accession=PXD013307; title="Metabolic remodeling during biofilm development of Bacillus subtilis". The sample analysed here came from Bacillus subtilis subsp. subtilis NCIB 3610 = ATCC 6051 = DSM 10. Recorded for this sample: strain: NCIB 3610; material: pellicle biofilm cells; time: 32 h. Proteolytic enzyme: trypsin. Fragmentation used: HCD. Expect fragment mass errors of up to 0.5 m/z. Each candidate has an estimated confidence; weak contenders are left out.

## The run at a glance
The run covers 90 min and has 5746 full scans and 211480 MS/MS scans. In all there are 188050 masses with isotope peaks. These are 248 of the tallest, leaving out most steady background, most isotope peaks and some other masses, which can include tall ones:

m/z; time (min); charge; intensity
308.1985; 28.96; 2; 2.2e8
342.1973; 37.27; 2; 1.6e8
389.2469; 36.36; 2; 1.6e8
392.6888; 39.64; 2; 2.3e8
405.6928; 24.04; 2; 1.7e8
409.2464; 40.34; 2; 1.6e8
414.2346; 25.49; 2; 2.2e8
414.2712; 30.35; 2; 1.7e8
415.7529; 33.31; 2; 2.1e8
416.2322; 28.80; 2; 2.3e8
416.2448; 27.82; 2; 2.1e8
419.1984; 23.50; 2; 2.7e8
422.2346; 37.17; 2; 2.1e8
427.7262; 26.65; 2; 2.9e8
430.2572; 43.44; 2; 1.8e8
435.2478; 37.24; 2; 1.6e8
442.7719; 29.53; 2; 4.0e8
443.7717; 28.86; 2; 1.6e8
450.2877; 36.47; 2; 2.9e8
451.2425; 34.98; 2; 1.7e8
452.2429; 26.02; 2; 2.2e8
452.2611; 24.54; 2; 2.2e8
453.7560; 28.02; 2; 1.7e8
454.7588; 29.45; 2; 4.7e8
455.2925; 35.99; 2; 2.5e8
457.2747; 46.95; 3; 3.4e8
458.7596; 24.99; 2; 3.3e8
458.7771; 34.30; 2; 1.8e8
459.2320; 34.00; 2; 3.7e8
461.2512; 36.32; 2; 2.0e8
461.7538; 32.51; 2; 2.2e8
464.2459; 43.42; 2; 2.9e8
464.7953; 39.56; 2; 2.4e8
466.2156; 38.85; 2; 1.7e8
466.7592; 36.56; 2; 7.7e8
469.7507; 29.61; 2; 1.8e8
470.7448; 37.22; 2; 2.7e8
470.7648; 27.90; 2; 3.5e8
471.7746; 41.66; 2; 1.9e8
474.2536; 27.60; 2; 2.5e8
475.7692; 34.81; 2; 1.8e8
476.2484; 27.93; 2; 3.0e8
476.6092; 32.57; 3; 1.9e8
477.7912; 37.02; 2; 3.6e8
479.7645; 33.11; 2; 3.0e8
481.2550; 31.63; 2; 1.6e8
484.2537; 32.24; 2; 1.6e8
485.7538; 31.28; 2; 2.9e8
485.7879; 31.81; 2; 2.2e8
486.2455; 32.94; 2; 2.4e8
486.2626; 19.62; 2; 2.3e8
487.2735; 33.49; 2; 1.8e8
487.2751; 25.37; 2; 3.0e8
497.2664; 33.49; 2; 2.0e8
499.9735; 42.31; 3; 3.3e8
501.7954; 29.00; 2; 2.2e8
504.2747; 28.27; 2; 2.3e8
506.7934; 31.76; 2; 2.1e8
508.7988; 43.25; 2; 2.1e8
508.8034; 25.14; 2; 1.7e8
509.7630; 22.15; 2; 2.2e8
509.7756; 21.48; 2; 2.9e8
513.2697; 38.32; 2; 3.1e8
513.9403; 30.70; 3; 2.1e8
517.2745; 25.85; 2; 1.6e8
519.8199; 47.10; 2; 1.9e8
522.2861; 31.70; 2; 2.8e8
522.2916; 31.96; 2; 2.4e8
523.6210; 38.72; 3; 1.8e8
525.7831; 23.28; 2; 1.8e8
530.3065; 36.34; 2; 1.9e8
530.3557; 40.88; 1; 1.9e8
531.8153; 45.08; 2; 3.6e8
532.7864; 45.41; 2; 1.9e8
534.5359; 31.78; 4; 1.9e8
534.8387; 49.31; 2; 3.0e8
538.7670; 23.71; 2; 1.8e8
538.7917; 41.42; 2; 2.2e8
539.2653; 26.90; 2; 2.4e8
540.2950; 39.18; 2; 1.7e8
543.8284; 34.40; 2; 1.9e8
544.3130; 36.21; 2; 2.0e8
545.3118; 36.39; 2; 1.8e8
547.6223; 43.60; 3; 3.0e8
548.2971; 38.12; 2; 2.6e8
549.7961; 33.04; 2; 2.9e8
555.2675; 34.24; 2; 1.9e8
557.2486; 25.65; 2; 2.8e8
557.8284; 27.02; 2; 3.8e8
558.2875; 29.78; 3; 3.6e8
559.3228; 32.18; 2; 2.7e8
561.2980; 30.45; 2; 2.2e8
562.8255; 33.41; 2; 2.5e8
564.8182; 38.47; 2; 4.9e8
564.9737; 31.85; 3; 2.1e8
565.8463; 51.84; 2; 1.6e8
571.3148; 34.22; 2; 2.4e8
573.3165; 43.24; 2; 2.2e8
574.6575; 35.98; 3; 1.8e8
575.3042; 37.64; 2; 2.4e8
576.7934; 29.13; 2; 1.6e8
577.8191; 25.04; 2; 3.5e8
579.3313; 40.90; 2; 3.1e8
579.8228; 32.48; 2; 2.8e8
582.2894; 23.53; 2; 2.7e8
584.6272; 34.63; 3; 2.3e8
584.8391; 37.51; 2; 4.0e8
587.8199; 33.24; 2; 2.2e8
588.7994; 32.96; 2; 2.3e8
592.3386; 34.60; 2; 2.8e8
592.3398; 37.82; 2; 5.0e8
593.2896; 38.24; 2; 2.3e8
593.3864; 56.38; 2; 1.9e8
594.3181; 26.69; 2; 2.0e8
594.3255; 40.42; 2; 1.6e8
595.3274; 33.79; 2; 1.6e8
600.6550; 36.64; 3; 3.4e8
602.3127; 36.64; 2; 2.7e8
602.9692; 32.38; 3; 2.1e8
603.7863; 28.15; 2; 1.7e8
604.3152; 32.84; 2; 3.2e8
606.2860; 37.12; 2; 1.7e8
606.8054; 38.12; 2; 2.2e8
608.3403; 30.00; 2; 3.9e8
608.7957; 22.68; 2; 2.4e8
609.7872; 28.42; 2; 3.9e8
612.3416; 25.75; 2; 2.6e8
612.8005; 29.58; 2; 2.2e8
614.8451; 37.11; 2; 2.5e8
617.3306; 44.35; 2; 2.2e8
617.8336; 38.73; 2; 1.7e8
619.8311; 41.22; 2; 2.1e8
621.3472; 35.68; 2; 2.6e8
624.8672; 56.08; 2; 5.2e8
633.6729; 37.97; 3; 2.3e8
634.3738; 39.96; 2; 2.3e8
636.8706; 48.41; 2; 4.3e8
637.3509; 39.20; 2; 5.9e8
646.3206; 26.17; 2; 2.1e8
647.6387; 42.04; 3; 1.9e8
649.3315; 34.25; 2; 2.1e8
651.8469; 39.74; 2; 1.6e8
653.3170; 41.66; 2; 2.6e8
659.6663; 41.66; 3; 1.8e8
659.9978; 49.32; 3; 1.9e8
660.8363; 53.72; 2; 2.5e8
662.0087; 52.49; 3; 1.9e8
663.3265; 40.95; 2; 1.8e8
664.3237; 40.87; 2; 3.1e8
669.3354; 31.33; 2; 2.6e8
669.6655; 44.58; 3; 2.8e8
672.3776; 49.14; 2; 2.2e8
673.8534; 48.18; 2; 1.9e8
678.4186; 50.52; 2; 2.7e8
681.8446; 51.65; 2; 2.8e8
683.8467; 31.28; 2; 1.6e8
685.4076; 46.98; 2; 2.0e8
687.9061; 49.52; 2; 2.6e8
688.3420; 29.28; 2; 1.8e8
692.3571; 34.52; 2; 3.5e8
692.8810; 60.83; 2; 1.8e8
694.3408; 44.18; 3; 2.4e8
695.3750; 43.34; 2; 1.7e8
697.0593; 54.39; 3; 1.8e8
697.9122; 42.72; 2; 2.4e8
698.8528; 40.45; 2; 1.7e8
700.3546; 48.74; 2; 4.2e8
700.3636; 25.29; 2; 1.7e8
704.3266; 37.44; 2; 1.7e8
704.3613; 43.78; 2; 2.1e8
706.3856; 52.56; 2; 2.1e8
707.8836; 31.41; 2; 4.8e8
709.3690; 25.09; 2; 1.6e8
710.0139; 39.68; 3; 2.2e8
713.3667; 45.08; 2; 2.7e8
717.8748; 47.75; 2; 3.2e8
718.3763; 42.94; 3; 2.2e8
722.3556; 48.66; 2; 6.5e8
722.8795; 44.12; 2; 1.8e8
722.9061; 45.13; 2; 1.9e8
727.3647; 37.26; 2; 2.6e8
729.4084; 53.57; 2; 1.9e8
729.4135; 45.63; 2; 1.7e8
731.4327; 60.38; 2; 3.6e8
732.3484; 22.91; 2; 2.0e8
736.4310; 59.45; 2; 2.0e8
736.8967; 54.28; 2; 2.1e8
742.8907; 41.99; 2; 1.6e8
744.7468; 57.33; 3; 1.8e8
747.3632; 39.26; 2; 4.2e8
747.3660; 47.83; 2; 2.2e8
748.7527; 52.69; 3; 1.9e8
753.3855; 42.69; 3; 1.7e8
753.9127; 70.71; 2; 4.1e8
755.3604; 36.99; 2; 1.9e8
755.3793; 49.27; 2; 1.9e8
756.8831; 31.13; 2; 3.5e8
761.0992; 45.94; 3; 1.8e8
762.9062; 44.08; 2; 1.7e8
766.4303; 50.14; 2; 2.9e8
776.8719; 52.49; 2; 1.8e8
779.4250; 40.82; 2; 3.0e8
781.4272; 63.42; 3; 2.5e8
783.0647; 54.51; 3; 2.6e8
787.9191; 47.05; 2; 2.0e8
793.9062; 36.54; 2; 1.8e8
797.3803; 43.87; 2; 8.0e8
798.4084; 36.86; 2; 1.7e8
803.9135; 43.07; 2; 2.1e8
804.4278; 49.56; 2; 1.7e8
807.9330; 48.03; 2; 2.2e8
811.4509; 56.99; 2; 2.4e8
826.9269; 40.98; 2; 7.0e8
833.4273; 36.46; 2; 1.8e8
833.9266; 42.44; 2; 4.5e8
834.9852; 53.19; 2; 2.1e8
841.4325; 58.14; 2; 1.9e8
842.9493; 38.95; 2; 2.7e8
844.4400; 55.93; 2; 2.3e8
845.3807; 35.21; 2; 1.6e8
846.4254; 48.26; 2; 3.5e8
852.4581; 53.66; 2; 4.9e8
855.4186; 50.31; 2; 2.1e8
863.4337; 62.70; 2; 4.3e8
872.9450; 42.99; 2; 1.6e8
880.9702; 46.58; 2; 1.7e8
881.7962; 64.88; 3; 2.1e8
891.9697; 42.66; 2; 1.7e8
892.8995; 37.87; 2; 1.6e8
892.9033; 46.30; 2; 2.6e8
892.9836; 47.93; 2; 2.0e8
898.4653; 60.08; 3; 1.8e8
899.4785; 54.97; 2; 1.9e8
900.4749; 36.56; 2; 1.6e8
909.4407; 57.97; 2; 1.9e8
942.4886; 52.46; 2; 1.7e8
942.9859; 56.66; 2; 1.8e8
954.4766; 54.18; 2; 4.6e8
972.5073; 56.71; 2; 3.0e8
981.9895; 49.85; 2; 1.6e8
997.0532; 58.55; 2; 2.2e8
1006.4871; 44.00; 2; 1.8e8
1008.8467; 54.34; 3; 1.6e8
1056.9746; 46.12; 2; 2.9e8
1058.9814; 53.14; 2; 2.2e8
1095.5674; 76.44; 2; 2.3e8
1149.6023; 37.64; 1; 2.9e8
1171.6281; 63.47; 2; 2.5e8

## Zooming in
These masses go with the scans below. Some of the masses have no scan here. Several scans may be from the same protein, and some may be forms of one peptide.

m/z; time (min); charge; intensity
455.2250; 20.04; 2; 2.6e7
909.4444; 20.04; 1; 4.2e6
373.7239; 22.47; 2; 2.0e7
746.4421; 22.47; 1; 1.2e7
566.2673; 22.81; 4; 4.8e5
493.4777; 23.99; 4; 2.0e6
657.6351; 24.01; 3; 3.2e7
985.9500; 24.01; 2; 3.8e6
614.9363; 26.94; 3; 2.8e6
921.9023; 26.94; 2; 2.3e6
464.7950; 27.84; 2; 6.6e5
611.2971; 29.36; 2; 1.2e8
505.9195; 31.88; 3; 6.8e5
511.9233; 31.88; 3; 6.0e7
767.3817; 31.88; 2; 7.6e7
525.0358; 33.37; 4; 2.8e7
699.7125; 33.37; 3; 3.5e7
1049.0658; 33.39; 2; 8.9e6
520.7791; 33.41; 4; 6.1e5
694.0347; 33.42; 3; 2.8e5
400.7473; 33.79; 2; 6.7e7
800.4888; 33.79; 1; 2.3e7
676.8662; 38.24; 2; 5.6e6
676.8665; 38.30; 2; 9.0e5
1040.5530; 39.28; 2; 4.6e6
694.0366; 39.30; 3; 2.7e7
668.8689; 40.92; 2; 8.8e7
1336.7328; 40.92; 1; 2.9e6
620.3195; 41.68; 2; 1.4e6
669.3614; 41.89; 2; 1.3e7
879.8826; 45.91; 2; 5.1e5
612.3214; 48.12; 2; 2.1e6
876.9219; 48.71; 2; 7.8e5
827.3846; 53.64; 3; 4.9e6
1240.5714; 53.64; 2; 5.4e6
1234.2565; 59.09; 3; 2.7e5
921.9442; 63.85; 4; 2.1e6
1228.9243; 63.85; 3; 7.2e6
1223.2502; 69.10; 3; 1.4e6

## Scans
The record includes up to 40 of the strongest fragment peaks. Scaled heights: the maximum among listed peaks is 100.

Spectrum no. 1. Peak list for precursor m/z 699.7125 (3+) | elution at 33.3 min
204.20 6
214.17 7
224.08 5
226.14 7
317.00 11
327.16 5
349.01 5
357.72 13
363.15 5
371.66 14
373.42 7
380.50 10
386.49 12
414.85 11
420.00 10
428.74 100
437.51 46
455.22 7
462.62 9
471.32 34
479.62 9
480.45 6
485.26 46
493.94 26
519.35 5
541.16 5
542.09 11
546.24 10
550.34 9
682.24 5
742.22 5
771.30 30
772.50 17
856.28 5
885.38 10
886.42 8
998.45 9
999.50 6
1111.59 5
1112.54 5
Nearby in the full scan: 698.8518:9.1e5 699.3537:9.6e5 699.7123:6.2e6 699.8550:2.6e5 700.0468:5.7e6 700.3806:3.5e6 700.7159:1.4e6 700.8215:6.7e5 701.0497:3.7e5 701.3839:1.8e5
Fragment annotation: 204.20 y2+ +GK | 317.00 y3+ +L | 546.24 y5+ +TQ | 771.30 y7+ +PQ | 885.38 y8+ +N | 998.45 y9+ +L | 1111.59 y10+ +L | 380.50 b6++ | 437.51 b7++ +N | 493.94 b8++ +I | 550.34 b9++ +L | 224.08 b2-H2O+ | 742.22 b6-NH3+ | 856.28 b7-NH3+ | 541.16 b9-H2O++ | 772.50 y7+ iso1 | 999.50 y9+ iso1
Best hit: QLHENHNILLNPQTQLGK (prob. 0.99)

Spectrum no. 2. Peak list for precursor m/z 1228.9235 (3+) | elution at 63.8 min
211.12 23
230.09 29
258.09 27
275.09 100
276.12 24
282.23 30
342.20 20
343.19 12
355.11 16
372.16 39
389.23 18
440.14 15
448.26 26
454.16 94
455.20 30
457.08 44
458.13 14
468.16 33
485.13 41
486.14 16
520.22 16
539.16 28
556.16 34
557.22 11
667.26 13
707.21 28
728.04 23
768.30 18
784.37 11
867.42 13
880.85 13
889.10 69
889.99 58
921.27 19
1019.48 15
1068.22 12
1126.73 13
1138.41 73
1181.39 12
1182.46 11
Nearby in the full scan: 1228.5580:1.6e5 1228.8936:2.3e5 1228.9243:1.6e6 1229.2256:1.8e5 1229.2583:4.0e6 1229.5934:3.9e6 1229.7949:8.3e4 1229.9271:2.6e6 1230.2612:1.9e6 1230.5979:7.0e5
Fragment annotation: 276.12 y2+ +EK | 389.23 y3+ +L | 520.22 y4+ +M | 667.26 y5+ +F | 768.30 y6+ +T | 867.42 y7+ +V | 889.10 y16++ | 1019.48 y18++ +FI | 275.09 b2+ +C[Carbamidomethyl]N | 372.16 b3+ +P | 485.13 b4+ +L | 556.16 b5+ +A | 355.11 b3-NH3+ | 468.16 b4-NH3+ | 539.16 b5-NH3+ | 1138.41 b11-H2O+ | 258.09 y2-H2O+ or b2-NH3+ | 486.14 b4+ iso1 | 557.22 b5+ iso1
Best hit: C[Carbamidomethyl]NPLAGDPEDSYDVDFIPIGTGKNEIVTFMLEK (prob. 0.90)

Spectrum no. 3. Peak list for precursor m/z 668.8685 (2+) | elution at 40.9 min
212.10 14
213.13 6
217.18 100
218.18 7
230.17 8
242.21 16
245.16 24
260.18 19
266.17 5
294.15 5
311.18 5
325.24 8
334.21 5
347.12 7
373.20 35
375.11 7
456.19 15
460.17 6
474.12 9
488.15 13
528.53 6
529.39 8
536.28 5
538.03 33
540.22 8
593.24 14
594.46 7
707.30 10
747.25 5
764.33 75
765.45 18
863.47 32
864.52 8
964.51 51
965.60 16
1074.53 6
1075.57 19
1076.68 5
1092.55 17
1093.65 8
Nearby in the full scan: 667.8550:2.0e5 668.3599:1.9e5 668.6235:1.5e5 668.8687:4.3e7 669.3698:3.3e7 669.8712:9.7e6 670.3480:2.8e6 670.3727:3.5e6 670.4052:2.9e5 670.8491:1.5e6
Fragment annotation: 260.18 y2+ +LK | 536.28 y4+ +YL | 593.24 y5+ +G | 707.30 y6+ +N | 764.33 y7+ +G | 863.47 y8+ +V | 964.51 y9+ +T | 1092.55 y10+ +Q | 245.16 b2+ +ML | 474.12 b4+ +QT | 242.21 y2-H2O+ | 747.25 y7-NH3+ | 1074.53 y10-H2O+ | 1075.57 y10-NH3+ | 538.03 y10-H2O++ | 456.19 b4-H2O+ | 217.18 a2+ | 373.20 y3+ or b3+ | 765.45 y7+ iso1 | 864.52 y8+ iso1 | 965.60 y9+ iso1 | 1076.68 y10-NH3+ iso1 | 1093.65 y10+ iso1
Best hit: MLQTVGNGYLLK (prob. 0.99)

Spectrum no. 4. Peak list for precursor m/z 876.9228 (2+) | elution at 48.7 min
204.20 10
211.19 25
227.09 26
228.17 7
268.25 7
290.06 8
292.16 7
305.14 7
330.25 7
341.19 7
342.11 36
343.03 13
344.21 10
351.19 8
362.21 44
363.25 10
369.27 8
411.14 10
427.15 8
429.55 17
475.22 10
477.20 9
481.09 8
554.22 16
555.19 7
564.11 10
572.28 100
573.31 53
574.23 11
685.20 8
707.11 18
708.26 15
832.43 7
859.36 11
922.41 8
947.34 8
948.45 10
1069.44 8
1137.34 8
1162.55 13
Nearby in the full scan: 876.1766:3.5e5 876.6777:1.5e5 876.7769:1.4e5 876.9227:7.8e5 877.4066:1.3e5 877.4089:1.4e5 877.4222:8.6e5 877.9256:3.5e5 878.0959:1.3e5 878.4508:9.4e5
Fragment annotation: 204.20 y2+ +GK | 305.14 y3+ +T | 362.21 y4+ +G | 475.22 y5+ +I | 572.28 y6+ +P | 685.20 y7+ +I | 832.43 y8+ +F | 947.34 y9+ +D | 227.09 b2+ +PE | 342.11 b3+ +D | 707.11 b6+ +SYD | 554.22 y6-H2O+ | 411.14 b4-H2O+ | 564.11 a5+ | 363.25 y4+ iso1 | 555.19 y6-H2O+ iso1
Best hit: PEDSYDVDFIPIGTGK (prob. 0.99)

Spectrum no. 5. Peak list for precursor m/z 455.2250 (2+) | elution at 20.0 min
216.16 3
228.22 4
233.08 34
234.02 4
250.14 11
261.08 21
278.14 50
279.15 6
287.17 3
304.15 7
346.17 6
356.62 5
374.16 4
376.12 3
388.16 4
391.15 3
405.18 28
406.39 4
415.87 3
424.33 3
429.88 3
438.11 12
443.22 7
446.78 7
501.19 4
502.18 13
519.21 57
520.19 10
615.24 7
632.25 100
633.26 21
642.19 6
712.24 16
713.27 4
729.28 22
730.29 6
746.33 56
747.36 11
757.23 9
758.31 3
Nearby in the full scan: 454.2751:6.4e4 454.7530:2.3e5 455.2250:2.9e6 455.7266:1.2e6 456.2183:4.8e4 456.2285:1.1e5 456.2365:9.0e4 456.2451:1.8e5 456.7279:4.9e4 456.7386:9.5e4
Fragment annotation: 304.15 y2+ +ER | 405.18 y3+ +T | 519.21 y4+ +N | 632.25 y5+ +L | 746.33 y6+ +N | 278.14 b2+ +YN | 391.15 b3+ +L | 287.17 y2-NH3+ | 388.16 y3-NH3+ | 501.19 y4-H2O+ | 502.18 y4-NH3+ | 615.24 y5-NH3+ | 729.28 y6-NH3+ | 261.08 b2-NH3+ | 374.16 b3-NH3+ | 250.14 a2+ | 520.19 y4+ iso1 | 633.26 y5+ iso1 | 730.29 y6-NH3+ iso1 | 747.36 y6+ iso1
Best hit: YNLNTER (prob. 0.99)

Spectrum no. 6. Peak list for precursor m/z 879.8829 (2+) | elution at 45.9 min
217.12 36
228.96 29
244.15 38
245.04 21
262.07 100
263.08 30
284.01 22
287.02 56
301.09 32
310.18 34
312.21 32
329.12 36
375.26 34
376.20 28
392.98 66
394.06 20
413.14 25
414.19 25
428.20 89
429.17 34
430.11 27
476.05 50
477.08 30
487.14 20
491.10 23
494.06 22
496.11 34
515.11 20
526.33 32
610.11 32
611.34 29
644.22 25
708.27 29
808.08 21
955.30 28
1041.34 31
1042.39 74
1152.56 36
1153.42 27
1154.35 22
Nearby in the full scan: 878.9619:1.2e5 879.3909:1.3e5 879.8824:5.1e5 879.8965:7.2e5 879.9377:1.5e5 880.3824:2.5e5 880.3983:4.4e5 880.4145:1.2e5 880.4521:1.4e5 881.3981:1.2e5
Fragment annotation: 428.20 y4+ | 644.22 y6+ +TD | 1041.34 y9+ +SFY | 287.02 b3+ +NGD | 515.11 b5-NH3+ | 429.17 y4+ iso1
Best hit: NGDMNWSFYTDGPVR (prob. 0.90)

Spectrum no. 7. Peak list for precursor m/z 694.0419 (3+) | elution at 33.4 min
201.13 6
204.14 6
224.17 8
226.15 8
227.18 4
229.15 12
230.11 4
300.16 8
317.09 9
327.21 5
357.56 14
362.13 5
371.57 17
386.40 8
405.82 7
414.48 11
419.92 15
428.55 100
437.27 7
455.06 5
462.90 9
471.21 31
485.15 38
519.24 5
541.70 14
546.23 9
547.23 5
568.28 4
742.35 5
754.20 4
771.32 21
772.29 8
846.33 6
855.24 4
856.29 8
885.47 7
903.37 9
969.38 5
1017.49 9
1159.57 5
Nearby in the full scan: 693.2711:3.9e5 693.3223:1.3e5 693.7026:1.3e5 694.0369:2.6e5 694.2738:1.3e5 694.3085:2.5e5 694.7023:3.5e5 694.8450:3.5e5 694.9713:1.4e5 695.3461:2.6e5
Compared with scan 1, this peptide measures about 17.01 Da lighter. The peaks in common include that scan's y2+, y3+, y5+, y7+ and y8+. Shifted by that mass, divided by the ion's charge: scan 1's b6++ to 371.57, b7++ to 428.55, b8++ to 485.15, b9++ to 541.70.
Fragment annotation: 204.14 y2+ +GK | 317.09 y3+ +L | 546.23 y5+ +TQ | 771.32 y7+ +PQ | 386.40 y7++ | 885.47 y8+ +N | 362.13 b3+ +[Gln->pyro-Glu]-QLH | 742.35 b6+ +ENH | 371.57 b6++ | 856.29 b7+ +N | 428.55 b7++ | 969.38 b8+ +I | 485.15 b8++ | 541.70 b9++ +L | 300.16 y3-NH3+ | 772.29 y7+ iso1
Best hit: [Gln->pyro-Glu]-QLHENHNILLNPQTQLGK (prob. 0.90)

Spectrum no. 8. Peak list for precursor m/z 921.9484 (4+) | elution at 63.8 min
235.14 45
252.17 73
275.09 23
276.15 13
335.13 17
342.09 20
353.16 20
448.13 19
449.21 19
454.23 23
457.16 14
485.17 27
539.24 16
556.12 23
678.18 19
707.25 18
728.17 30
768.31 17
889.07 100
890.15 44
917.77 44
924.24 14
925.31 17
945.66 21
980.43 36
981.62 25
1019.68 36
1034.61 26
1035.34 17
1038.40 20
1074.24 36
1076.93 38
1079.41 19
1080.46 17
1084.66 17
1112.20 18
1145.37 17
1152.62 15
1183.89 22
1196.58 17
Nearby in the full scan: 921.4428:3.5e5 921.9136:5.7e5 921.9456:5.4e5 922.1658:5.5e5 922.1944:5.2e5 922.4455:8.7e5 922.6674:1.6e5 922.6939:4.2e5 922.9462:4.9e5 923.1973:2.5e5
The same neutral mass as scan 2, in a different charge state and at about the same time. The peaks in common include that scan's b2+, b4+, b5+, y6+ and y16++.
Fragment annotation: 768.31 y6+ | 980.43 y8+ +IV | 889.07 y16++ | 945.66 y17++ +I | 1076.93 y19++ +DF | 1183.89 y21++ +DV | 275.09 b2+ +C[Carbamidomethyl]N | 485.17 b4+ +PL | 556.12 b5+ +A | 728.17 b7+ +GD | 1079.41 b20-H2O++ | 457.16 a4+ | 981.62 y8+ iso1
Best hit: C[Carbamidomethyl]NPLAGDPEDSYDVDFIPIGTGKNEIVTFMLEK (prob. 0.90)

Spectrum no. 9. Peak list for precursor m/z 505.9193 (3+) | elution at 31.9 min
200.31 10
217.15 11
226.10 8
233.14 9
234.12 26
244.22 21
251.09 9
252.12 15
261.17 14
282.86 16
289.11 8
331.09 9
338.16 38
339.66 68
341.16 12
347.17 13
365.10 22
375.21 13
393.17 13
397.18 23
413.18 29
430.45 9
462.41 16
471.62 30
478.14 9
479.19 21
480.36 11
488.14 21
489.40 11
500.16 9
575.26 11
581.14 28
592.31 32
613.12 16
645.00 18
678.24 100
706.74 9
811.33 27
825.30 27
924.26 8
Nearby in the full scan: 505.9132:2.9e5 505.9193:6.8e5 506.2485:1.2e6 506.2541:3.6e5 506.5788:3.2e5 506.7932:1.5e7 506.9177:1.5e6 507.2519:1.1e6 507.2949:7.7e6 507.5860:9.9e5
Fragment annotation: 234.12 y2+ +SK | 397.18 y3+ +Y | 613.12 y5+ +SE | 811.33 y7+ +T[Dehydrated]D | 924.26 y8+ +I | 645.00 y11++ +HNL | 430.45 y11+++ | 479.19 b4+ | 592.31 b5+ +L | 347.17 b3-H2O+ | 575.26 b5-NH3+ | 365.10 b3+ or y6++ | 500.16 prec-H2O+++
Best hit: NLHNLIT[Dehydrated]DSEYSK (prob. 0.50) or NLHNLITD[Dehydrated]SEYSK (prob. 0.30)
These differ only in where the modification sits.

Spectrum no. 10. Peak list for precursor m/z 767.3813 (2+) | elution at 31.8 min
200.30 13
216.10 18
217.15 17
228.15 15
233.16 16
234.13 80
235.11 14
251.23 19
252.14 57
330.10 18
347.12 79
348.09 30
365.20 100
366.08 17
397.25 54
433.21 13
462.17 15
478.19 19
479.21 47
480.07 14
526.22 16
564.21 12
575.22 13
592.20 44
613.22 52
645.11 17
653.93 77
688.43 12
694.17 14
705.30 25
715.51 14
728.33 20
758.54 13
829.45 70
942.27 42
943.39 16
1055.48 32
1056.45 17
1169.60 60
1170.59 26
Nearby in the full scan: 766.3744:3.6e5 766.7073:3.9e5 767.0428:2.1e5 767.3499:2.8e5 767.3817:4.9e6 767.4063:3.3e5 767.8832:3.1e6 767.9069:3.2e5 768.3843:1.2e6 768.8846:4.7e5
Fragment annotation: 234.13 y2+ +SK | 397.25 y3+ +Y | 526.22 y4+ +E | 613.22 y5+ +S | 728.33 y6+ +D | 829.45 y7+ +T | 942.27 y8+ +I | 1055.48 y9+ +L | 1169.60 y10+ +N | 653.93 y11++ +H | 228.15 b2+ +NL | 365.20 b3+ +H | 479.21 b4+ +N | 592.20 b5+ +L | 705.30 b6+ +I | 216.10 y2-H2O+ | 347.12 b3-H2O+ | 462.17 b4-NH3+ | 575.22 b5-NH3+ | 688.43 b6-NH3+ | 564.21 a5+ | 758.54 prec-H2O++ | 366.08 b3+ iso1 | 480.07 b4+ iso1 | 943.39 y8+ iso1 | 1056.45 y9+ iso1 | 1170.59 y10+ iso1
Best hit: NLHNLITDSEYSK (prob. 0.99)

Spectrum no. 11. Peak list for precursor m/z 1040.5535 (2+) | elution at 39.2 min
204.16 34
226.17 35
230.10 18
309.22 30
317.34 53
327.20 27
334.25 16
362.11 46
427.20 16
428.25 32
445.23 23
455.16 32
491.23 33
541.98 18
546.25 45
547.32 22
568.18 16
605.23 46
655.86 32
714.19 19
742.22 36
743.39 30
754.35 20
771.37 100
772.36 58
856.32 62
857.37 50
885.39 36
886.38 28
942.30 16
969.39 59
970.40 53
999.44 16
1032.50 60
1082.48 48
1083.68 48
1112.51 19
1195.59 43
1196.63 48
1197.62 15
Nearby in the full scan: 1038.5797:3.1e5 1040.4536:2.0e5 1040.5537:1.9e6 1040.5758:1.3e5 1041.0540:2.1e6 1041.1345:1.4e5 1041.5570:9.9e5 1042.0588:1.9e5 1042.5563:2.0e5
The same neutral mass as scan 7, in a different charge state, but 6 min later. Shared peaks include scan 7's b7+, b8+, b9++, y2+, y3+, y5+, y7+ and y8+.
Fragment annotation: 204.16 y2+ +GK | 317.34 y3+ +L | 445.23 y4+ +Q | 546.25 y5+ +T | 771.37 y7+ +PQ | 885.39 y8+ +N | 362.11 b3+ +[Gln->pyro-Glu]-QLH | 491.23 b4+ +E | 605.23 b5+ +N | 742.22 b6+ +H | 856.32 b7+ +N | 969.39 b8+ +I | 1082.48 b9+ +L | 541.98 b9++ | 1195.59 b10+ +L | 427.20 y4-H2O+ | 754.35 y7-NH3+ | 334.25 a3+ | 714.19 a6+ | 1032.50 prec-NH3++ | 772.36 y7+ iso1
Best hit: [Gln->pyro-Glu]-QLHENHNILLNPQTQLGK (prob. 0.99)

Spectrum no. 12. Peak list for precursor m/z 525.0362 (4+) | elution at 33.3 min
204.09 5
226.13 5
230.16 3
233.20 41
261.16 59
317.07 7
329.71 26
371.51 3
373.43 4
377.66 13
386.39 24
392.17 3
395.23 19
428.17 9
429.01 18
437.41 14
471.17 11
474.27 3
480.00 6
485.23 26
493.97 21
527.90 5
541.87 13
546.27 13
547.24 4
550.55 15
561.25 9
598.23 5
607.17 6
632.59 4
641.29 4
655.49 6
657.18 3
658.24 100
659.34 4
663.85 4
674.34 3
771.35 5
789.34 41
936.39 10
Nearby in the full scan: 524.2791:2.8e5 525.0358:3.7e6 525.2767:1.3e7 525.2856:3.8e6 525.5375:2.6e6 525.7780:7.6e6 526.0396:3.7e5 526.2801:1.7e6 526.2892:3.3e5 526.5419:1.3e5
Same neutral mass as scan 1, in a different charge state and at about the same time. Recurring here: that scan's b7++, b8++, b9++, y2+, y3+, y5+ and y7+.
Fragment annotation: 204.09 y2+ +GK | 317.07 y3+ +L | 546.27 y5+ +TQ | 674.34 y6+ +Q | 771.35 y7+ +P | 386.39 y7++ | 437.41 b7++ | 493.97 b8++ +I | 550.55 b9++ +L | 663.85 b11++ +LN | 428.17 y4-NH3+ or b7-H2O++ | 547.24 y5+ iso1
Best hit: QLHENHNILLNPQTQLGK (prob. 0.99)

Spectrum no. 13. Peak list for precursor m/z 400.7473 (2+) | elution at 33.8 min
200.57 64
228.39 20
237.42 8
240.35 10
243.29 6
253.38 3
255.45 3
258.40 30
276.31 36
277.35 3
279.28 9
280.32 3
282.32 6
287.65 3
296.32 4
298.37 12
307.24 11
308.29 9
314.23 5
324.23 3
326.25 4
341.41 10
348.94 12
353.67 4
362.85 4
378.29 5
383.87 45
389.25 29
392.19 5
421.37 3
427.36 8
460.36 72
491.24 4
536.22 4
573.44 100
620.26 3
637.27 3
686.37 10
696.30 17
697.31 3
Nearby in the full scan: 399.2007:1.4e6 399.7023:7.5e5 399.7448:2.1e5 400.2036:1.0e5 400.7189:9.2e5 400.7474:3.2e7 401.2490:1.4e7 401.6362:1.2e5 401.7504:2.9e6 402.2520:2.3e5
Fragment annotation: 276.31 y2+ +EK | 389.25 y3+ +I | 460.36 y4+ +A | 573.44 y5+ +L | 686.37 y6+ +L | 228.39 b2+ +NL | 341.41 b3+ +L | 324.23 b3-NH3+
Best hit: NLLAIEK (prob. 0.99)

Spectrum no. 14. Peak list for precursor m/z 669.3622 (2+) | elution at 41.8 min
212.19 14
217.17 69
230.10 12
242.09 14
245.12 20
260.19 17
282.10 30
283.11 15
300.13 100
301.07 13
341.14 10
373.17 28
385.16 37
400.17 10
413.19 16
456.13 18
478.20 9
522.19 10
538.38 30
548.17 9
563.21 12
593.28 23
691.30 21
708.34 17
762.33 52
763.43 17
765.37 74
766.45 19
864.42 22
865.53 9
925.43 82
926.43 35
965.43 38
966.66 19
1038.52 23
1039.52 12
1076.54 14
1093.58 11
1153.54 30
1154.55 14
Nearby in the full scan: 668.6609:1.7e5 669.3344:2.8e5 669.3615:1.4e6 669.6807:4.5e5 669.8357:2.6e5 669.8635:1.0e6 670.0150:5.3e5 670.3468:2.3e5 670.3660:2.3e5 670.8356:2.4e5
Against scan 3, this peptide measures about 0.99 Da heavier. Recurring here: that scan's b2+, y2+ and y5+.
Fragment annotation: 260.19 y2+ +LK | 593.28 y5+ +GYL | 708.34 y6+ +N[Deamidated] | 765.37 y7+ +G | 864.42 y8+ +V | 1093.58 y10+ +QT | 245.12 b2+ +ML | 242.09 y2-H2O+ | 691.30 y6-NH3+ | 1076.54 y10-NH3+ | 538.38 y10-H2O++ | 456.13 b4-H2O+ | 217.17 a2+ | 373.17 b3+ or y3+ | 965.43 y9+ or b9+ | 766.45 y7+ iso1 | 865.53 y8+ iso1
Best hit: MLQTVGN[Deamidated]GYLLK (prob. 0.98)

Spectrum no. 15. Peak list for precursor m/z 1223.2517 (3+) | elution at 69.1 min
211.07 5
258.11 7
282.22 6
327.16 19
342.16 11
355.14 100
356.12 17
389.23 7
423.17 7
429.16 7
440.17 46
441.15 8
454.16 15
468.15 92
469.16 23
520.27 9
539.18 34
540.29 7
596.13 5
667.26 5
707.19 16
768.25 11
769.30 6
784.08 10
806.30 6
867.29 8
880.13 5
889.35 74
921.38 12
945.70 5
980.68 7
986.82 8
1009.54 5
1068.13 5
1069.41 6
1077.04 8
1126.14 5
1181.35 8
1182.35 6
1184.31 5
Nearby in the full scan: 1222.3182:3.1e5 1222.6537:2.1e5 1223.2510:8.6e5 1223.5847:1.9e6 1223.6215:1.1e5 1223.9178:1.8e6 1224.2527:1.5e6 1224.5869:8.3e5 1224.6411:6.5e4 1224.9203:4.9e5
Against scan 2, the neutral mass is about 17.02 Da lighter. The peaks in common include that scan's y3+, y4+, y5+, y6+, y7+ and y16++. Shifted by that mass: that scan's b3+ to 355.14, b4+ to 468.15, b5+ to 539.18.
Fragment annotation: 389.23 y3+ +LEK | 520.27 y4+ +M | 667.26 y5+ +F | 768.25 y6+ +T | 867.29 y7+ +V | 784.08 y14++ | 889.35 y16++ +PI | 945.70 y17++ +I | 1077.04 y19++ +DF | 1126.14 y20++ +V | 355.14 b3+ +C[Carbamidomethyl]N[Ammonia-loss]P | 468.15 b4+ +L | 539.18 b5+ +A | 596.13 b6+ +G | 880.13 y16-H2O++ | 327.16 a3+ | 440.17 a4+ | 356.12 b3+ iso1 | 469.16 b4+ iso1 | 540.29 b5+ iso1 | 769.30 y6+ iso1
Best hit: C[Carbamidomethyl]N[Ammonia-loss]PLAGDPEDSYDVDFIPIGTGKNEIVTFMLEK (prob. 0.70)

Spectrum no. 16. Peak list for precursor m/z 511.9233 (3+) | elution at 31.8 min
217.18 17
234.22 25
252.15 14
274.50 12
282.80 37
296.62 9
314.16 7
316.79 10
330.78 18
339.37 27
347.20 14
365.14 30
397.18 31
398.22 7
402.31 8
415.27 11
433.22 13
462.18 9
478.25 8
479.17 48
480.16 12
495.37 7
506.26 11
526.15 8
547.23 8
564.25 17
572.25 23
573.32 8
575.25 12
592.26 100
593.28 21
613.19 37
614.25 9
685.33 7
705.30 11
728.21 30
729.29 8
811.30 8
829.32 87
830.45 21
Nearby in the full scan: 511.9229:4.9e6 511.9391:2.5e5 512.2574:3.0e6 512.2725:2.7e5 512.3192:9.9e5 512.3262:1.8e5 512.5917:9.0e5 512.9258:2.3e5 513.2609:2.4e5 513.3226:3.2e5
The same neutral mass as scan 10, at another charge and at about the same time. The peaks in common include scan 10's b5+, b6+, y2+, y3+, y4+, y5+, y6+ and y7+.
Fragment annotation: 234.22 y2+ +SK | 397.18 y3+ +Y | 526.15 y4+ +E | 613.19 y5+ +S | 728.21 y6+ +D | 829.32 y7+ +T | 415.27 y7++ | 365.14 b3+ +NLH | 479.17 b4+ +N | 592.26 b5+ +L | 296.62 b5++ | 705.30 b6+ +I | 811.30 y7-H2O+ | 347.20 b3-H2O+ | 462.18 b4-NH3+ | 575.25 b5-NH3+ | 685.33 b12-H2O++ | 564.25 a5+ | 506.26 prec-H2O+++ | 398.22 y3+ iso1 | 480.16 b4+ iso1 | 593.28 b5+ iso1 | 614.25 y5+ iso1 | 729.29 y6+ iso1 | 830.45 y7+ iso1
Best hit: NLHNLITDSEYSK (prob. 0.99)

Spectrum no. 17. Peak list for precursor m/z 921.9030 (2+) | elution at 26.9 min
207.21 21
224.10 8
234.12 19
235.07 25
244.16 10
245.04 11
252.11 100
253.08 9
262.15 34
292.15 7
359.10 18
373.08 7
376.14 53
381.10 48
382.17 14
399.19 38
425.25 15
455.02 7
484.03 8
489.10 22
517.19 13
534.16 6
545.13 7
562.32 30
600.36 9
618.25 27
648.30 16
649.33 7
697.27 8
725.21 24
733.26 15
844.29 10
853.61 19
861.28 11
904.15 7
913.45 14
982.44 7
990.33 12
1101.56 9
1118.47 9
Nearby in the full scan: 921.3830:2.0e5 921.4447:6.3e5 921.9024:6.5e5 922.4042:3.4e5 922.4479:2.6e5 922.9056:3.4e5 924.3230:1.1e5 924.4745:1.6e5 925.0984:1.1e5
Fragment annotation: 262.15 y2+ +DK | 376.14 y3+ +N | 489.10 y4+ +I | 618.25 y5+ +E | 733.26 y6+ +D | 861.28 y7+ +Q | 990.33 y8+ +E | 1118.47 y9+ +Q | 252.11 b2+ +HN | 399.19 b3+ +F | 562.32 b4+ +Y | 725.21 b5+ +Y | 982.44 b7+ +QE | 244.16 y2-H2O+ | 245.04 y2-NH3+ | 359.10 y3-NH3+ | 600.36 y5-H2O+ | 234.12 b2-H2O+ | 235.07 b2-NH3+ | 381.10 b3-H2O+ | 545.13 b4-NH3+ | 224.10 a2+ | 534.16 a4+ | 697.27 a5+ | 844.29 y7-NH3+ or y13-H2O++ | 853.61 y13++ or b6+
Best hit: HNFYYQEQDEINDK (prob. 0.99)

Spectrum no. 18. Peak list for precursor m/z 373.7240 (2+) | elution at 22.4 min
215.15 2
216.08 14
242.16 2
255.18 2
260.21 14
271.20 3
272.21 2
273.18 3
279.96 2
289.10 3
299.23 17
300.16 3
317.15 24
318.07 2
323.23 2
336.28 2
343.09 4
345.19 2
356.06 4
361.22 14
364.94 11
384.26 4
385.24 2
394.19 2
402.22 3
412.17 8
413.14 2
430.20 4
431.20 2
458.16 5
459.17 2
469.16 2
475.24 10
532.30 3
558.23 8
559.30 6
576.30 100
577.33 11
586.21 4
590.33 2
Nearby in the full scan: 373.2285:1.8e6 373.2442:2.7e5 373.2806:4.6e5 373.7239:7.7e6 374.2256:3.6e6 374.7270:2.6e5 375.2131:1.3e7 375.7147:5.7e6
Fragment annotation: 260.21 y2+ +LK | 361.22 y3+ +T | 475.24 y4+ +N | 576.30 y5+ +T | 242.16 y2-H2O+ | 558.23 y5-H2O+ | 364.94 prec-H2O++ | 577.33 y5+ iso1
Best hit: GITNTLK (prob. 0.90)

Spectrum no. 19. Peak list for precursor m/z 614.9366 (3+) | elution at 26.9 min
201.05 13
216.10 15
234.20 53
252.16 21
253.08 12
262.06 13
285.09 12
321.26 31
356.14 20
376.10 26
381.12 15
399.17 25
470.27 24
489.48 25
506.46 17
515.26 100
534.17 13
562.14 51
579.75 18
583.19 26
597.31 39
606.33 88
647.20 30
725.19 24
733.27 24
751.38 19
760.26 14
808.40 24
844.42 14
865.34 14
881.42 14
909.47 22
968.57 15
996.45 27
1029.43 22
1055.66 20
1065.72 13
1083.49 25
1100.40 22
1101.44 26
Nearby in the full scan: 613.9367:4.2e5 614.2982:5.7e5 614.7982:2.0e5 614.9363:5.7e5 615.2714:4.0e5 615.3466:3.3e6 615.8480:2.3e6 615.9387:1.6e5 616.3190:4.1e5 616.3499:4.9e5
Same neutral mass as scan 17, in a different charge state and at about the same time. Recurring here: scan 17's b2+, b3+, b4+, b5+, y2+, y3+ and y6+.
Fragment annotation: 262.06 y2+ +DK | 376.10 y3+ +N | 733.27 y6+ +DEI | 252.16 b2+ +HN | 399.17 b3+ +F | 562.14 b4+ +Y | 725.19 b5+ +Y | 1100.40 y9-H2O+ | 1101.44 y9-NH3+ | 381.12 b3-H2O+ | 534.17 a4+
Best hit: HNFYYQEQDEINDK (prob. 0.99)

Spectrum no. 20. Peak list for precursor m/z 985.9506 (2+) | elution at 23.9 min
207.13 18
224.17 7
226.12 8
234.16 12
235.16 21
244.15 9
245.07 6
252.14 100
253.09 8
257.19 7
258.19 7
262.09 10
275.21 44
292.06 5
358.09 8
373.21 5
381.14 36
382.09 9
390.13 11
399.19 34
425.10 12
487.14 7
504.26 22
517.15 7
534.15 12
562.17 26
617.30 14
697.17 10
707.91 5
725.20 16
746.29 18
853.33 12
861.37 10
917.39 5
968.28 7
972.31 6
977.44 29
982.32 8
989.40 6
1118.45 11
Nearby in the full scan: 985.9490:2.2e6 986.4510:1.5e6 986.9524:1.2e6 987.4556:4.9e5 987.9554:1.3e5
Relative to scan 17, this peptide measures about 128.10 Da heavier. Recurring here: scan 17's b2+, b3+, b4+, b5+ and b7+. Shifted by that mass: scan 17's y2+ to 390.13 (y3+ here), y3+ to 504.26 (y4+ here), y4+ to 617.30 (y5+ here), y5+ to 746.29 (y6+ here), y6+ to 861.37 (y7+ here).
Fragment annotation: 275.21 y2+ +KK | 390.13 y3+ +D | 504.26 y4+ +N | 617.30 y5+ +I | 746.29 y6+ +E | 861.37 y7+ +D | 989.40 y8+ +Q | 1118.45 y9+ +E | 917.39 y14++ | 252.14 b2+ +HN | 399.19 b3+ +F | 562.17 b4+ +Y | 725.20 b5+ +Y | 853.33 b6+ +Q | 982.32 b7+ +E | 257.19 y2-H2O+ | 373.21 y3-NH3+ | 487.14 y4-NH3+ | 972.31 y8-NH3+ | 234.16 b2-H2O+ | 235.16 b2-NH3+ | 381.14 b3-H2O+ | 224.17 a2+ | 534.15 a4+ | 697.17 a5+
Best hit: HNFYYQEQDEINDKK (prob. 0.99)

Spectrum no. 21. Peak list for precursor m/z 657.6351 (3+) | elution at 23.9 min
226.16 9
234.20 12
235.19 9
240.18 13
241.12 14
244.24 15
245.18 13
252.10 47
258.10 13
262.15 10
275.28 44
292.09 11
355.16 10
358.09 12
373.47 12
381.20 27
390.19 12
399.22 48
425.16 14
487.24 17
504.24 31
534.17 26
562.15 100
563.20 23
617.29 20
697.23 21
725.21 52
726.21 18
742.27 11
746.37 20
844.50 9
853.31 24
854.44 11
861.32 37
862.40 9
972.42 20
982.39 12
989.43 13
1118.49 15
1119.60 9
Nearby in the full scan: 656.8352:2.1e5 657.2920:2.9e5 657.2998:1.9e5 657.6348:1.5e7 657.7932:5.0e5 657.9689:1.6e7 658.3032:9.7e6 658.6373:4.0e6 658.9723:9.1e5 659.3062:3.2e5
The same neutral mass as scan 20, in a different charge state and at about the same time. Recurring here: scan 20's y2+, y3+, y4+, y5+, y6+, y7+, y8+ and y9+.
Fragment annotation: 275.28 y2+ +KK | 390.19 y3+ +D | 504.24 y4+ +N | 617.29 y5+ +I | 746.37 y6+ +E | 861.32 y7+ +D | 989.43 y8+ +Q | 1118.49 y9+ +E | 252.10 b2+ +HN | 399.22 b3+ +F | 562.15 b4+ +Y | 725.21 b5+ +Y | 853.31 b6+ +Q | 982.39 b7+ +E | 258.10 y2-NH3+ | 487.24 y4-NH3+ | 972.42 y8-NH3+ | 381.20 b3-H2O+ | 534.17 a4+ | 697.23 a5+ | 373.47 y9+++ or y6++ | 563.20 b4+ iso1 | 726.21 b5+ iso1 | 854.44 b6+ iso1 | 862.40 y7+ iso1 | 1119.60 y9+ iso1
Best hit: HNFYYQEQDEINDKK (prob. 0.99)

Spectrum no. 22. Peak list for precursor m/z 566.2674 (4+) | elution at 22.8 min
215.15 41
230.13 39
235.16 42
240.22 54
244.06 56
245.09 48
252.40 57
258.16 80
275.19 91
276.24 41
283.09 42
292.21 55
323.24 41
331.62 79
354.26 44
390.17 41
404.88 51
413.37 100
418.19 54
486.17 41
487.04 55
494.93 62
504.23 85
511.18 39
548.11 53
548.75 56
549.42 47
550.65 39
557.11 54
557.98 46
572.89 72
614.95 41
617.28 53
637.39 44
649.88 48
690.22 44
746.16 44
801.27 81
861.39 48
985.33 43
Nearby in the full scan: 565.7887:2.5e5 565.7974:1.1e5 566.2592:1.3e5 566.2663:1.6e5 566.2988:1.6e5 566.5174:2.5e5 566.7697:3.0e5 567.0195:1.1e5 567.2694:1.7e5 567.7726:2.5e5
Compared with scan 20, this peptide measures about 291.15 Da heavier. The peaks in common include that scan's y2+, y3+, y4+, y5+ and y7+. Moved by the same mass: scan 20's b3+ to 690.22 (b5+ here).
Fragment annotation: 275.19 y2+ +KK | 390.17 y3+ +D | 504.23 y4+ +N | 617.28 y5+ +I | 861.39 y7+ +DE | 292.21 b2+ +YK | 215.15 b3++ +H | 690.22 b5+ +NF | 572.89 b8++ +YYQ | 637.39 b9++ +E
Best hit: YKHNFYYQEQDEINDKK (prob. 0.99)

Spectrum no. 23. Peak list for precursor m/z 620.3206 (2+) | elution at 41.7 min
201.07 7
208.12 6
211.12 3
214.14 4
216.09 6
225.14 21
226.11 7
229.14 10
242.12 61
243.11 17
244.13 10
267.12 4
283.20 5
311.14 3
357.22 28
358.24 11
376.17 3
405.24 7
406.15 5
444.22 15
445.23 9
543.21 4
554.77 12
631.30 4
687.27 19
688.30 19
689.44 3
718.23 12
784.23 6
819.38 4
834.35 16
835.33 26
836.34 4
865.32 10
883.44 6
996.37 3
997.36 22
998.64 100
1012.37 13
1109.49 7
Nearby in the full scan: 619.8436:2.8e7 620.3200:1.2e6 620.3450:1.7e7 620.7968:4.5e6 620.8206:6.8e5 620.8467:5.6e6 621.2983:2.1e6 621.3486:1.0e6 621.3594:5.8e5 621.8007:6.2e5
Fragment annotation: 784.23 y6+ | 883.44 y7+ +V | 996.37 y8+ +I | 357.22 b3+ +NEI | 687.27 b6-NH3+ | 834.35 b7-NH3+ | 216.09 a2+
Best hit: NEIVTFM[Oxidation]LEK (prob. 0.90)

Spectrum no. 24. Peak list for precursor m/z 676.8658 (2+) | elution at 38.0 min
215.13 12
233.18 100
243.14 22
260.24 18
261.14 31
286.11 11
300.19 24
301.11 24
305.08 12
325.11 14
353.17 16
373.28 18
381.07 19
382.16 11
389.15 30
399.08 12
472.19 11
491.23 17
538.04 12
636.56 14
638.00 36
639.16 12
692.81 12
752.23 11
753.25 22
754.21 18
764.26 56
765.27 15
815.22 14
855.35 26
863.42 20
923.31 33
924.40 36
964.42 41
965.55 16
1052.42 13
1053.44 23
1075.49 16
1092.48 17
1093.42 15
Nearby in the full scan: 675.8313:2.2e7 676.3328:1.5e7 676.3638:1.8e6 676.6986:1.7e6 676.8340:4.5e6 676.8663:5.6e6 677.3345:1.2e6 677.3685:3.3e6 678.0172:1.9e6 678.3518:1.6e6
Against scan 3, the neutral mass is about 15.99 Da heavier. Recurring here: that scan's y2+, y7+, y8+, y9+ and y10+. Shifted by that mass: scan 3's b2+ to 261.14.
Fragment annotation: 260.24 y2+ +LK | 373.28 y3+ +L | 764.26 y7+ | 863.42 y8+ +V | 964.42 y9+ +T | 1092.48 y10+ +Q | 261.14 b2+ +M[Oxidation]L | 389.15 b3+ +Q | 472.19 b4-H2O+ | 233.18 a2+ | 243.14 b2-H2O+ or y2-NH3+ | 1075.49 b10-H2O+ or y10-NH3+ | 765.27 y7+ iso1 | 965.55 y9+ iso1
Best hit: M[Oxidation]LQTVGNGYLLK (prob. 0.99)

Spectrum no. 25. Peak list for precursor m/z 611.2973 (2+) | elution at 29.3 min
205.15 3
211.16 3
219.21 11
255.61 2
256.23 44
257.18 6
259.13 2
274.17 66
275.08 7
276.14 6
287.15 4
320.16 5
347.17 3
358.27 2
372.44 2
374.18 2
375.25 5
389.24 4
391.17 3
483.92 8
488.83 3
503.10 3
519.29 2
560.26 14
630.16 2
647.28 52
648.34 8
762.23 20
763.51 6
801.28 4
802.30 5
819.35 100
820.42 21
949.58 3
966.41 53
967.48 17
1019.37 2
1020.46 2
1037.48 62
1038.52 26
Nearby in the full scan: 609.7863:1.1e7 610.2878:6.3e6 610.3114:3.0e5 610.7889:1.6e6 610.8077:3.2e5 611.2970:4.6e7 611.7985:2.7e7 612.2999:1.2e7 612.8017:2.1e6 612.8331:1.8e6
Fragment annotation: 274.17 y2+ +VR | 389.24 y3+ +D | 503.10 y4+ +N | 560.26 y5+ +G | 647.28 y6+ +S | 762.23 y7+ +D | 819.35 y8+ +G | 966.41 y9+ +F | 483.92 y9++ | 1037.48 y10+ +A | 519.29 y10++ | 256.23 b3+ +AIA | 801.28 y8-H2O+ | 802.30 y8-NH3+ | 1020.46 y10-NH3+ | 375.25 a4+ | 648.34 y6+ iso1 | 820.42 y8+ iso1 | 967.48 y9+ iso1 | 1038.52 y10+ iso1
Best hit: AIAFGDSGNDVR (prob. 0.99)

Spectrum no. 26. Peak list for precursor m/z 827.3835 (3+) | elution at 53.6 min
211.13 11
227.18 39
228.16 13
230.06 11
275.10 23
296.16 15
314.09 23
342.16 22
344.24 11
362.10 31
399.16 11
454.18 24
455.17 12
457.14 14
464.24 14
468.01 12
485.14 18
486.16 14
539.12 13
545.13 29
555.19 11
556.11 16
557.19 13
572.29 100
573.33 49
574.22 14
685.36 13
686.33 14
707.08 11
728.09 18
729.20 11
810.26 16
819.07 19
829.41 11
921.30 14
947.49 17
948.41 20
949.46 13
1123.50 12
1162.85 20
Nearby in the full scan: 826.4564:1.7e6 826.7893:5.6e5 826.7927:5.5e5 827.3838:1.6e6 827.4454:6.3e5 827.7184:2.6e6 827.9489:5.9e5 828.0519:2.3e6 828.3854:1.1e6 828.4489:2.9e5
Relative to scan 4, this peptide measures about 727.30 Da heavier. Recurring here: that scan's y4+, y6+, y7+ and y9+.
Fragment annotation: 362.10 y4+ | 572.29 y6+ +PI | 685.36 y7+ +I | 947.49 y9+ +DF | 275.10 b2+ +C[Carbamidomethyl]N | 485.14 b4+ +PL | 556.11 b5+ +A | 539.12 b5-NH3+ | 457.14 a4+ or y5-H2O+ | 573.33 y6+ iso1
Best hit: C[Carbamidomethyl]NPLAGDPEDSYDVDFIPIGTGK (prob. 0.90)

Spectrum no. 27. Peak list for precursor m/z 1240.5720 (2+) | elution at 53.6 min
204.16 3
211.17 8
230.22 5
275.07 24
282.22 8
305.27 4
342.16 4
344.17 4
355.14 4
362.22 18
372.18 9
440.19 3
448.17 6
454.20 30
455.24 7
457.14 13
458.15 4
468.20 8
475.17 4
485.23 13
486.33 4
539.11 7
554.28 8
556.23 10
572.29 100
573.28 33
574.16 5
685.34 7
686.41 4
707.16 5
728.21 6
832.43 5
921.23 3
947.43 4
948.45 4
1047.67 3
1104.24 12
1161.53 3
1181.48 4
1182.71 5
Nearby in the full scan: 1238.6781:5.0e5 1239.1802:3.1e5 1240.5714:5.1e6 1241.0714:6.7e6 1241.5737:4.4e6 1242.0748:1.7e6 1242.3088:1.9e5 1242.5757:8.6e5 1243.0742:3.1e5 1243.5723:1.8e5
Same neutral mass as scan 26, at another charge and at about the same time. Shared peaks include that scan's b2+, b4+, b5+, y4+, y6+, y7+ and y9+.
Fragment annotation: 204.16 y2+ +GK | 305.27 y3+ +T | 362.22 y4+ +G | 475.17 y5+ +I | 572.29 y6+ +P | 685.34 y7+ +I | 832.43 y8+ +F | 947.43 y9+ +D | 1161.53 y11+ +DV | 275.07 b2+ +C[Carbamidomethyl]N | 372.18 b3+ +P | 485.23 b4+ +L | 556.23 b5+ +A | 728.21 b7+ +GD | 554.28 y6-H2O+ | 355.14 b3-NH3+ | 468.20 b4-NH3+ | 539.11 b5-NH3+ | 457.14 a4+ | 486.33 b4+ iso1 | 573.28 y6+ iso1 | 686.41 y7+ iso1
Best hit: C[Carbamidomethyl]NPLAGDPEDSYDVDFIPIGTGK (prob. 0.99)

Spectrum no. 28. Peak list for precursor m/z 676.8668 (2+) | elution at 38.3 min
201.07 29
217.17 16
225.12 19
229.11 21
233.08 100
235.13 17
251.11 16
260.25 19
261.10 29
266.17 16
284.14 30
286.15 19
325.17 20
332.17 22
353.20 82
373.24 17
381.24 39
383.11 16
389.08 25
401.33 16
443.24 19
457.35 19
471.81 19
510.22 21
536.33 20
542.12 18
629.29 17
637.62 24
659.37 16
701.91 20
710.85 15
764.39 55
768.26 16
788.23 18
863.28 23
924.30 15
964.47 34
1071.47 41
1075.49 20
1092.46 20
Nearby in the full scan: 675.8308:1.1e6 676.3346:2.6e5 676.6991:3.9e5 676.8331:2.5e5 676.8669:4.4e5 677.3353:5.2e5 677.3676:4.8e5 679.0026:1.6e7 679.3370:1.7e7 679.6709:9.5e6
The same precursor as scan 24 and at about the same time. Recurring here: scan 24's b2+, b3+, y2+, y3+, y7+, y9+ and y10+.
Fragment annotation: 260.25 y2+ +LK | 373.24 y3+ +L | 536.33 y4+ +Y | 764.39 y7+ +GNG | 383.11 y7++ | 964.47 y9+ +TV | 1092.46 y10+ +Q | 261.10 b2+ +M[Oxidation]L | 389.08 b3+ +Q | 629.29 b6-NH3+ | 233.08 a2+ | 1075.49 b10-H2O+ or y10-NH3+
Best hit: M[Oxidation]LQTVGNGYLLK (prob. 0.99)

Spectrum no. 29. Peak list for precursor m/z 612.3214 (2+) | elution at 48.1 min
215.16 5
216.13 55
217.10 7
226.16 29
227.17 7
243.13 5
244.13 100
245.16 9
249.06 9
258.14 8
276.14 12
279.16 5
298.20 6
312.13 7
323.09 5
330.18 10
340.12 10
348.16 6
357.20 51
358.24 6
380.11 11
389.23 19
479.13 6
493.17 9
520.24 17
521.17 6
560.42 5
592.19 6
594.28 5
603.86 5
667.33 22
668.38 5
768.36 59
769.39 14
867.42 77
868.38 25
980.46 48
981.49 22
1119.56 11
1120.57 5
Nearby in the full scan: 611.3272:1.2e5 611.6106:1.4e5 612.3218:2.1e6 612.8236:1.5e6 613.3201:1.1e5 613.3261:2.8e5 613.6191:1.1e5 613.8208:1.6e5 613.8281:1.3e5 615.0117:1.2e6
Against scan 23, the neutral mass is about 16.00 Da lighter. Shared peaks include scan 23's b3+. Moved by the same mass: that scan's y6+ to 768.36, y7+ to 867.42, y8+ to 980.46.
Fragment annotation: 276.14 y2+ +EK | 389.23 y3+ +L | 520.24 y4+ +M | 667.33 y5+ +F | 768.36 y6+ +T | 867.42 y7+ +V | 980.46 y8+ +I | 244.13 b2+ +NE | 357.20 b3+ +I | 258.14 y2-H2O+ | 226.16 b2-H2O+ | 340.12 b3-NH3+ | 216.13 a2+ | 358.24 b3+ iso1 | 521.17 y4+ iso1 | 668.38 y5+ iso1 | 769.39 y6+ iso1 | 868.38 y7+ iso1 | 981.49 y8+ iso1
Best hit: NEIVTFMLEK (prob. 0.99)

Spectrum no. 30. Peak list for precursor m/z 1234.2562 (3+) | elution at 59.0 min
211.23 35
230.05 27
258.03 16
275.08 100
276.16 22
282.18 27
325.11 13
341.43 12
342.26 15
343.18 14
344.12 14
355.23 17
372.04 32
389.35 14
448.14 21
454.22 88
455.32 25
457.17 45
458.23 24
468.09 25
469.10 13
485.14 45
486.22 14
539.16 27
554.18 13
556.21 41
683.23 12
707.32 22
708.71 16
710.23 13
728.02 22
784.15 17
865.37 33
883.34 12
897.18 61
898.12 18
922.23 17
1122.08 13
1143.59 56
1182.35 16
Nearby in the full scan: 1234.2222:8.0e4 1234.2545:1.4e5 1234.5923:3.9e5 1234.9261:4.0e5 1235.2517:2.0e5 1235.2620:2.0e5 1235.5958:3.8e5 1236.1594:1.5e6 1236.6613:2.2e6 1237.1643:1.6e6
Compared with scan 8, the neutral mass is about 15.98 Da heavier. Shared peaks include that scan's b2+, b4+ and b5+. Moved by the same mass, divided by the ion's charge: that scan's y6+ to 784.15, y16++ to 897.18.
Fragment annotation: 389.35 y3+ +LEK | 683.23 y5+ +FM[Oxidation] | 342.26 y5++ | 784.15 y6+ +T | 883.34 y7+ +V | 897.18 y16++ | 275.08 b2+ +C[Carbamidomethyl]N | 372.04 b3+ +P | 485.14 b4+ +L | 556.21 b5+ +A | 865.37 y7-H2O+ | 468.09 b4-NH3+ | 539.16 b5-NH3+ | 710.23 b7-H2O+ | 457.17 a4+ | 258.03 b2-NH3+ or y2-H2O+ | 486.22 b4+ iso1
Best hit: C[Carbamidomethyl]NPLAGDPEDSYDVDFIPIGTGKNEIVTFM[Oxidation]LEK (prob. 0.90)

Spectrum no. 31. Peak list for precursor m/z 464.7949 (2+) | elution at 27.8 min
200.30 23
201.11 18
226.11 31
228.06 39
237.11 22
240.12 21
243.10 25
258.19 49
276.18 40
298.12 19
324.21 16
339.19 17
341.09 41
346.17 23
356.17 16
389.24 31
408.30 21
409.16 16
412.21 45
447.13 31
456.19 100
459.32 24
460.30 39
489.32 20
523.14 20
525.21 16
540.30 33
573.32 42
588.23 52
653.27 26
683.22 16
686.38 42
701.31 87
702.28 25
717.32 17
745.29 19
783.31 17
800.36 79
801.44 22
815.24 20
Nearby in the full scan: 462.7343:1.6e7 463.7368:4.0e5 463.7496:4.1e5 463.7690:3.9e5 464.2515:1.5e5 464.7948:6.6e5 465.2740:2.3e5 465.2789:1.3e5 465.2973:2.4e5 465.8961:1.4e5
Relative to scan 13, this peptide measures about 128.10 Da heavier. Recurring here: scan 13's y2+, y3+, y4+, y5+ and y6+. Shifted by that mass: scan 13's b2+ to 356.17 (b3+ here).
Fragment annotation: 276.18 y2+ +EK | 389.24 y3+ +I | 460.30 y4+ +A | 573.32 y5+ +L | 686.38 y6+ +L | 800.36 y7+ +N | 243.10 b2+ +KN | 356.17 b3+ +L | 540.30 b5+ +LA | 653.27 b6+ +I | 226.11 b2-NH3+ | 339.19 b3-NH3+ | 801.44 y7+ iso1
Best hit: KNLLAIEK (prob. 0.99)

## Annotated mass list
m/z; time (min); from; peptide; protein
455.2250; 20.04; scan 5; YNLNTER; ntdB
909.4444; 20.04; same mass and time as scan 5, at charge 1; YNLNTER; ntdB
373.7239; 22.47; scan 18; GITNTLK; ntdB
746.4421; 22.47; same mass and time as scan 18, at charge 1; GITNTLK; ntdB
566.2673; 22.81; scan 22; YKHNFYYQEQDEINDKK; ntdB
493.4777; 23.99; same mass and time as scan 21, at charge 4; HNFYYQEQDEINDKK; ntdB
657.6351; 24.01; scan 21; HNFYYQEQDEINDKK; ntdB
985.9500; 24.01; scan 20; HNFYYQEQDEINDKK; ntdB
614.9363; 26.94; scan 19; HNFYYQEQDEINDK; ntdB
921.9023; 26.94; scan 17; HNFYYQEQDEINDK; ntdB
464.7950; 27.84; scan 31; KNLLAIEK; ntdB
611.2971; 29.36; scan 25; AIAFGDSGNDVR; ntdB
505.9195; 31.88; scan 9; NLHNLIT[Dehydrated]DSEYSK (uncertain); ntdB, if the peptide is right
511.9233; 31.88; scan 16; NLHNLITDSEYSK; ntdB
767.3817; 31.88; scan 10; NLHNLITDSEYSK; ntdB
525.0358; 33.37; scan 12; QLHENHNILLNPQTQLGK; ntdB
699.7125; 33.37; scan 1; QLHENHNILLNPQTQLGK; ntdB
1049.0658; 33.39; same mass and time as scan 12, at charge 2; QLHENHNILLNPQTQLGK; ntdB
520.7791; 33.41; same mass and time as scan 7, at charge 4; [Gln->pyro-Glu]-QLHENHNILLNPQTQLGK; ntdB
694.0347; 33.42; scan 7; [Gln->pyro-Glu]-QLHENHNILLNPQTQLGK; ntdB
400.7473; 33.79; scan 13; NLLAIEK; ntdB
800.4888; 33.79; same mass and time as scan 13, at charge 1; NLLAIEK; ntdB
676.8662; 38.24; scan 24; M[Oxidation]LQTVGNGYLLK; ntdB
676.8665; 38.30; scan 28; M[Oxidation]LQTVGNGYLLK; ntdB
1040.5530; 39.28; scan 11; [Gln->pyro-Glu]-QLHENHNILLNPQTQLGK; ntdB
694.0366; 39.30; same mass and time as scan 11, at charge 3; [Gln->pyro-Glu]-QLHENHNILLNPQTQLGK; ntdB
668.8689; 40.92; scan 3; MLQTVGNGYLLK; ntdB
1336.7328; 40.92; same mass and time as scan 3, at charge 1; MLQTVGNGYLLK; ntdB
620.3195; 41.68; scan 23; NEIVTFM[Oxidation]LEK; ntdB
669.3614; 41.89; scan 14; MLQTVGN[Deamidated]GYLLK; ntdB
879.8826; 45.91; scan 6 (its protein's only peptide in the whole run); NGDMNWSFYTDGPVR; yxaL (rests on one peptide)
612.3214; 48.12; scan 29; NEIVTFMLEK; ntdB
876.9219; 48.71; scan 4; PEDSYDVDFIPIGTGK; ntdB
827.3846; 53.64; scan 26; C[Carbamidomethyl]NPLAGDPEDSYDVDFIPIGTGK; ntdB
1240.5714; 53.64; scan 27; C[Carbamidomethyl]NPLAGDPEDSYDVDFIPIGTGK; ntdB
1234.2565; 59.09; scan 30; C[Carbamidomethyl]NPLAGDPEDSYDVDFIPIGTGKNEIVTFM[Oxidation]LEK; ntdB
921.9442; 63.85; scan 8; C[Carbamidomethyl]NPLAGDPEDSYDVDFIPIGTGKNEIVTFMLEK; ntdB
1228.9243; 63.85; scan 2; C[Carbamidomethyl]NPLAGDPEDSYDVDFIPIGTGKNEIVTFMLEK; ntdB
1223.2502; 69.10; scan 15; C[Carbamidomethyl]N[Ammonia-loss]PLAGDPEDSYDVDFIPIGTGKNEIVTFMLEK (uncertain); ntdB, if the peptide is right

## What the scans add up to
- Scans 1, 2, 3, 4, 5, 7, 8, 10, 11, 12, 13, 14, 16, 17, 18, 19, 20, 21, 22, 23, 24, 25, 26, 27, 28, 29, 30 and 31: 15 peptides of Kanosamine-6-phosphate phosphatase (ntdB, O07565). These scans cover residues 130-147, 150-173, 187-250 and 258-277 of its 282 residues. Scans 9 and 15 may belong here too.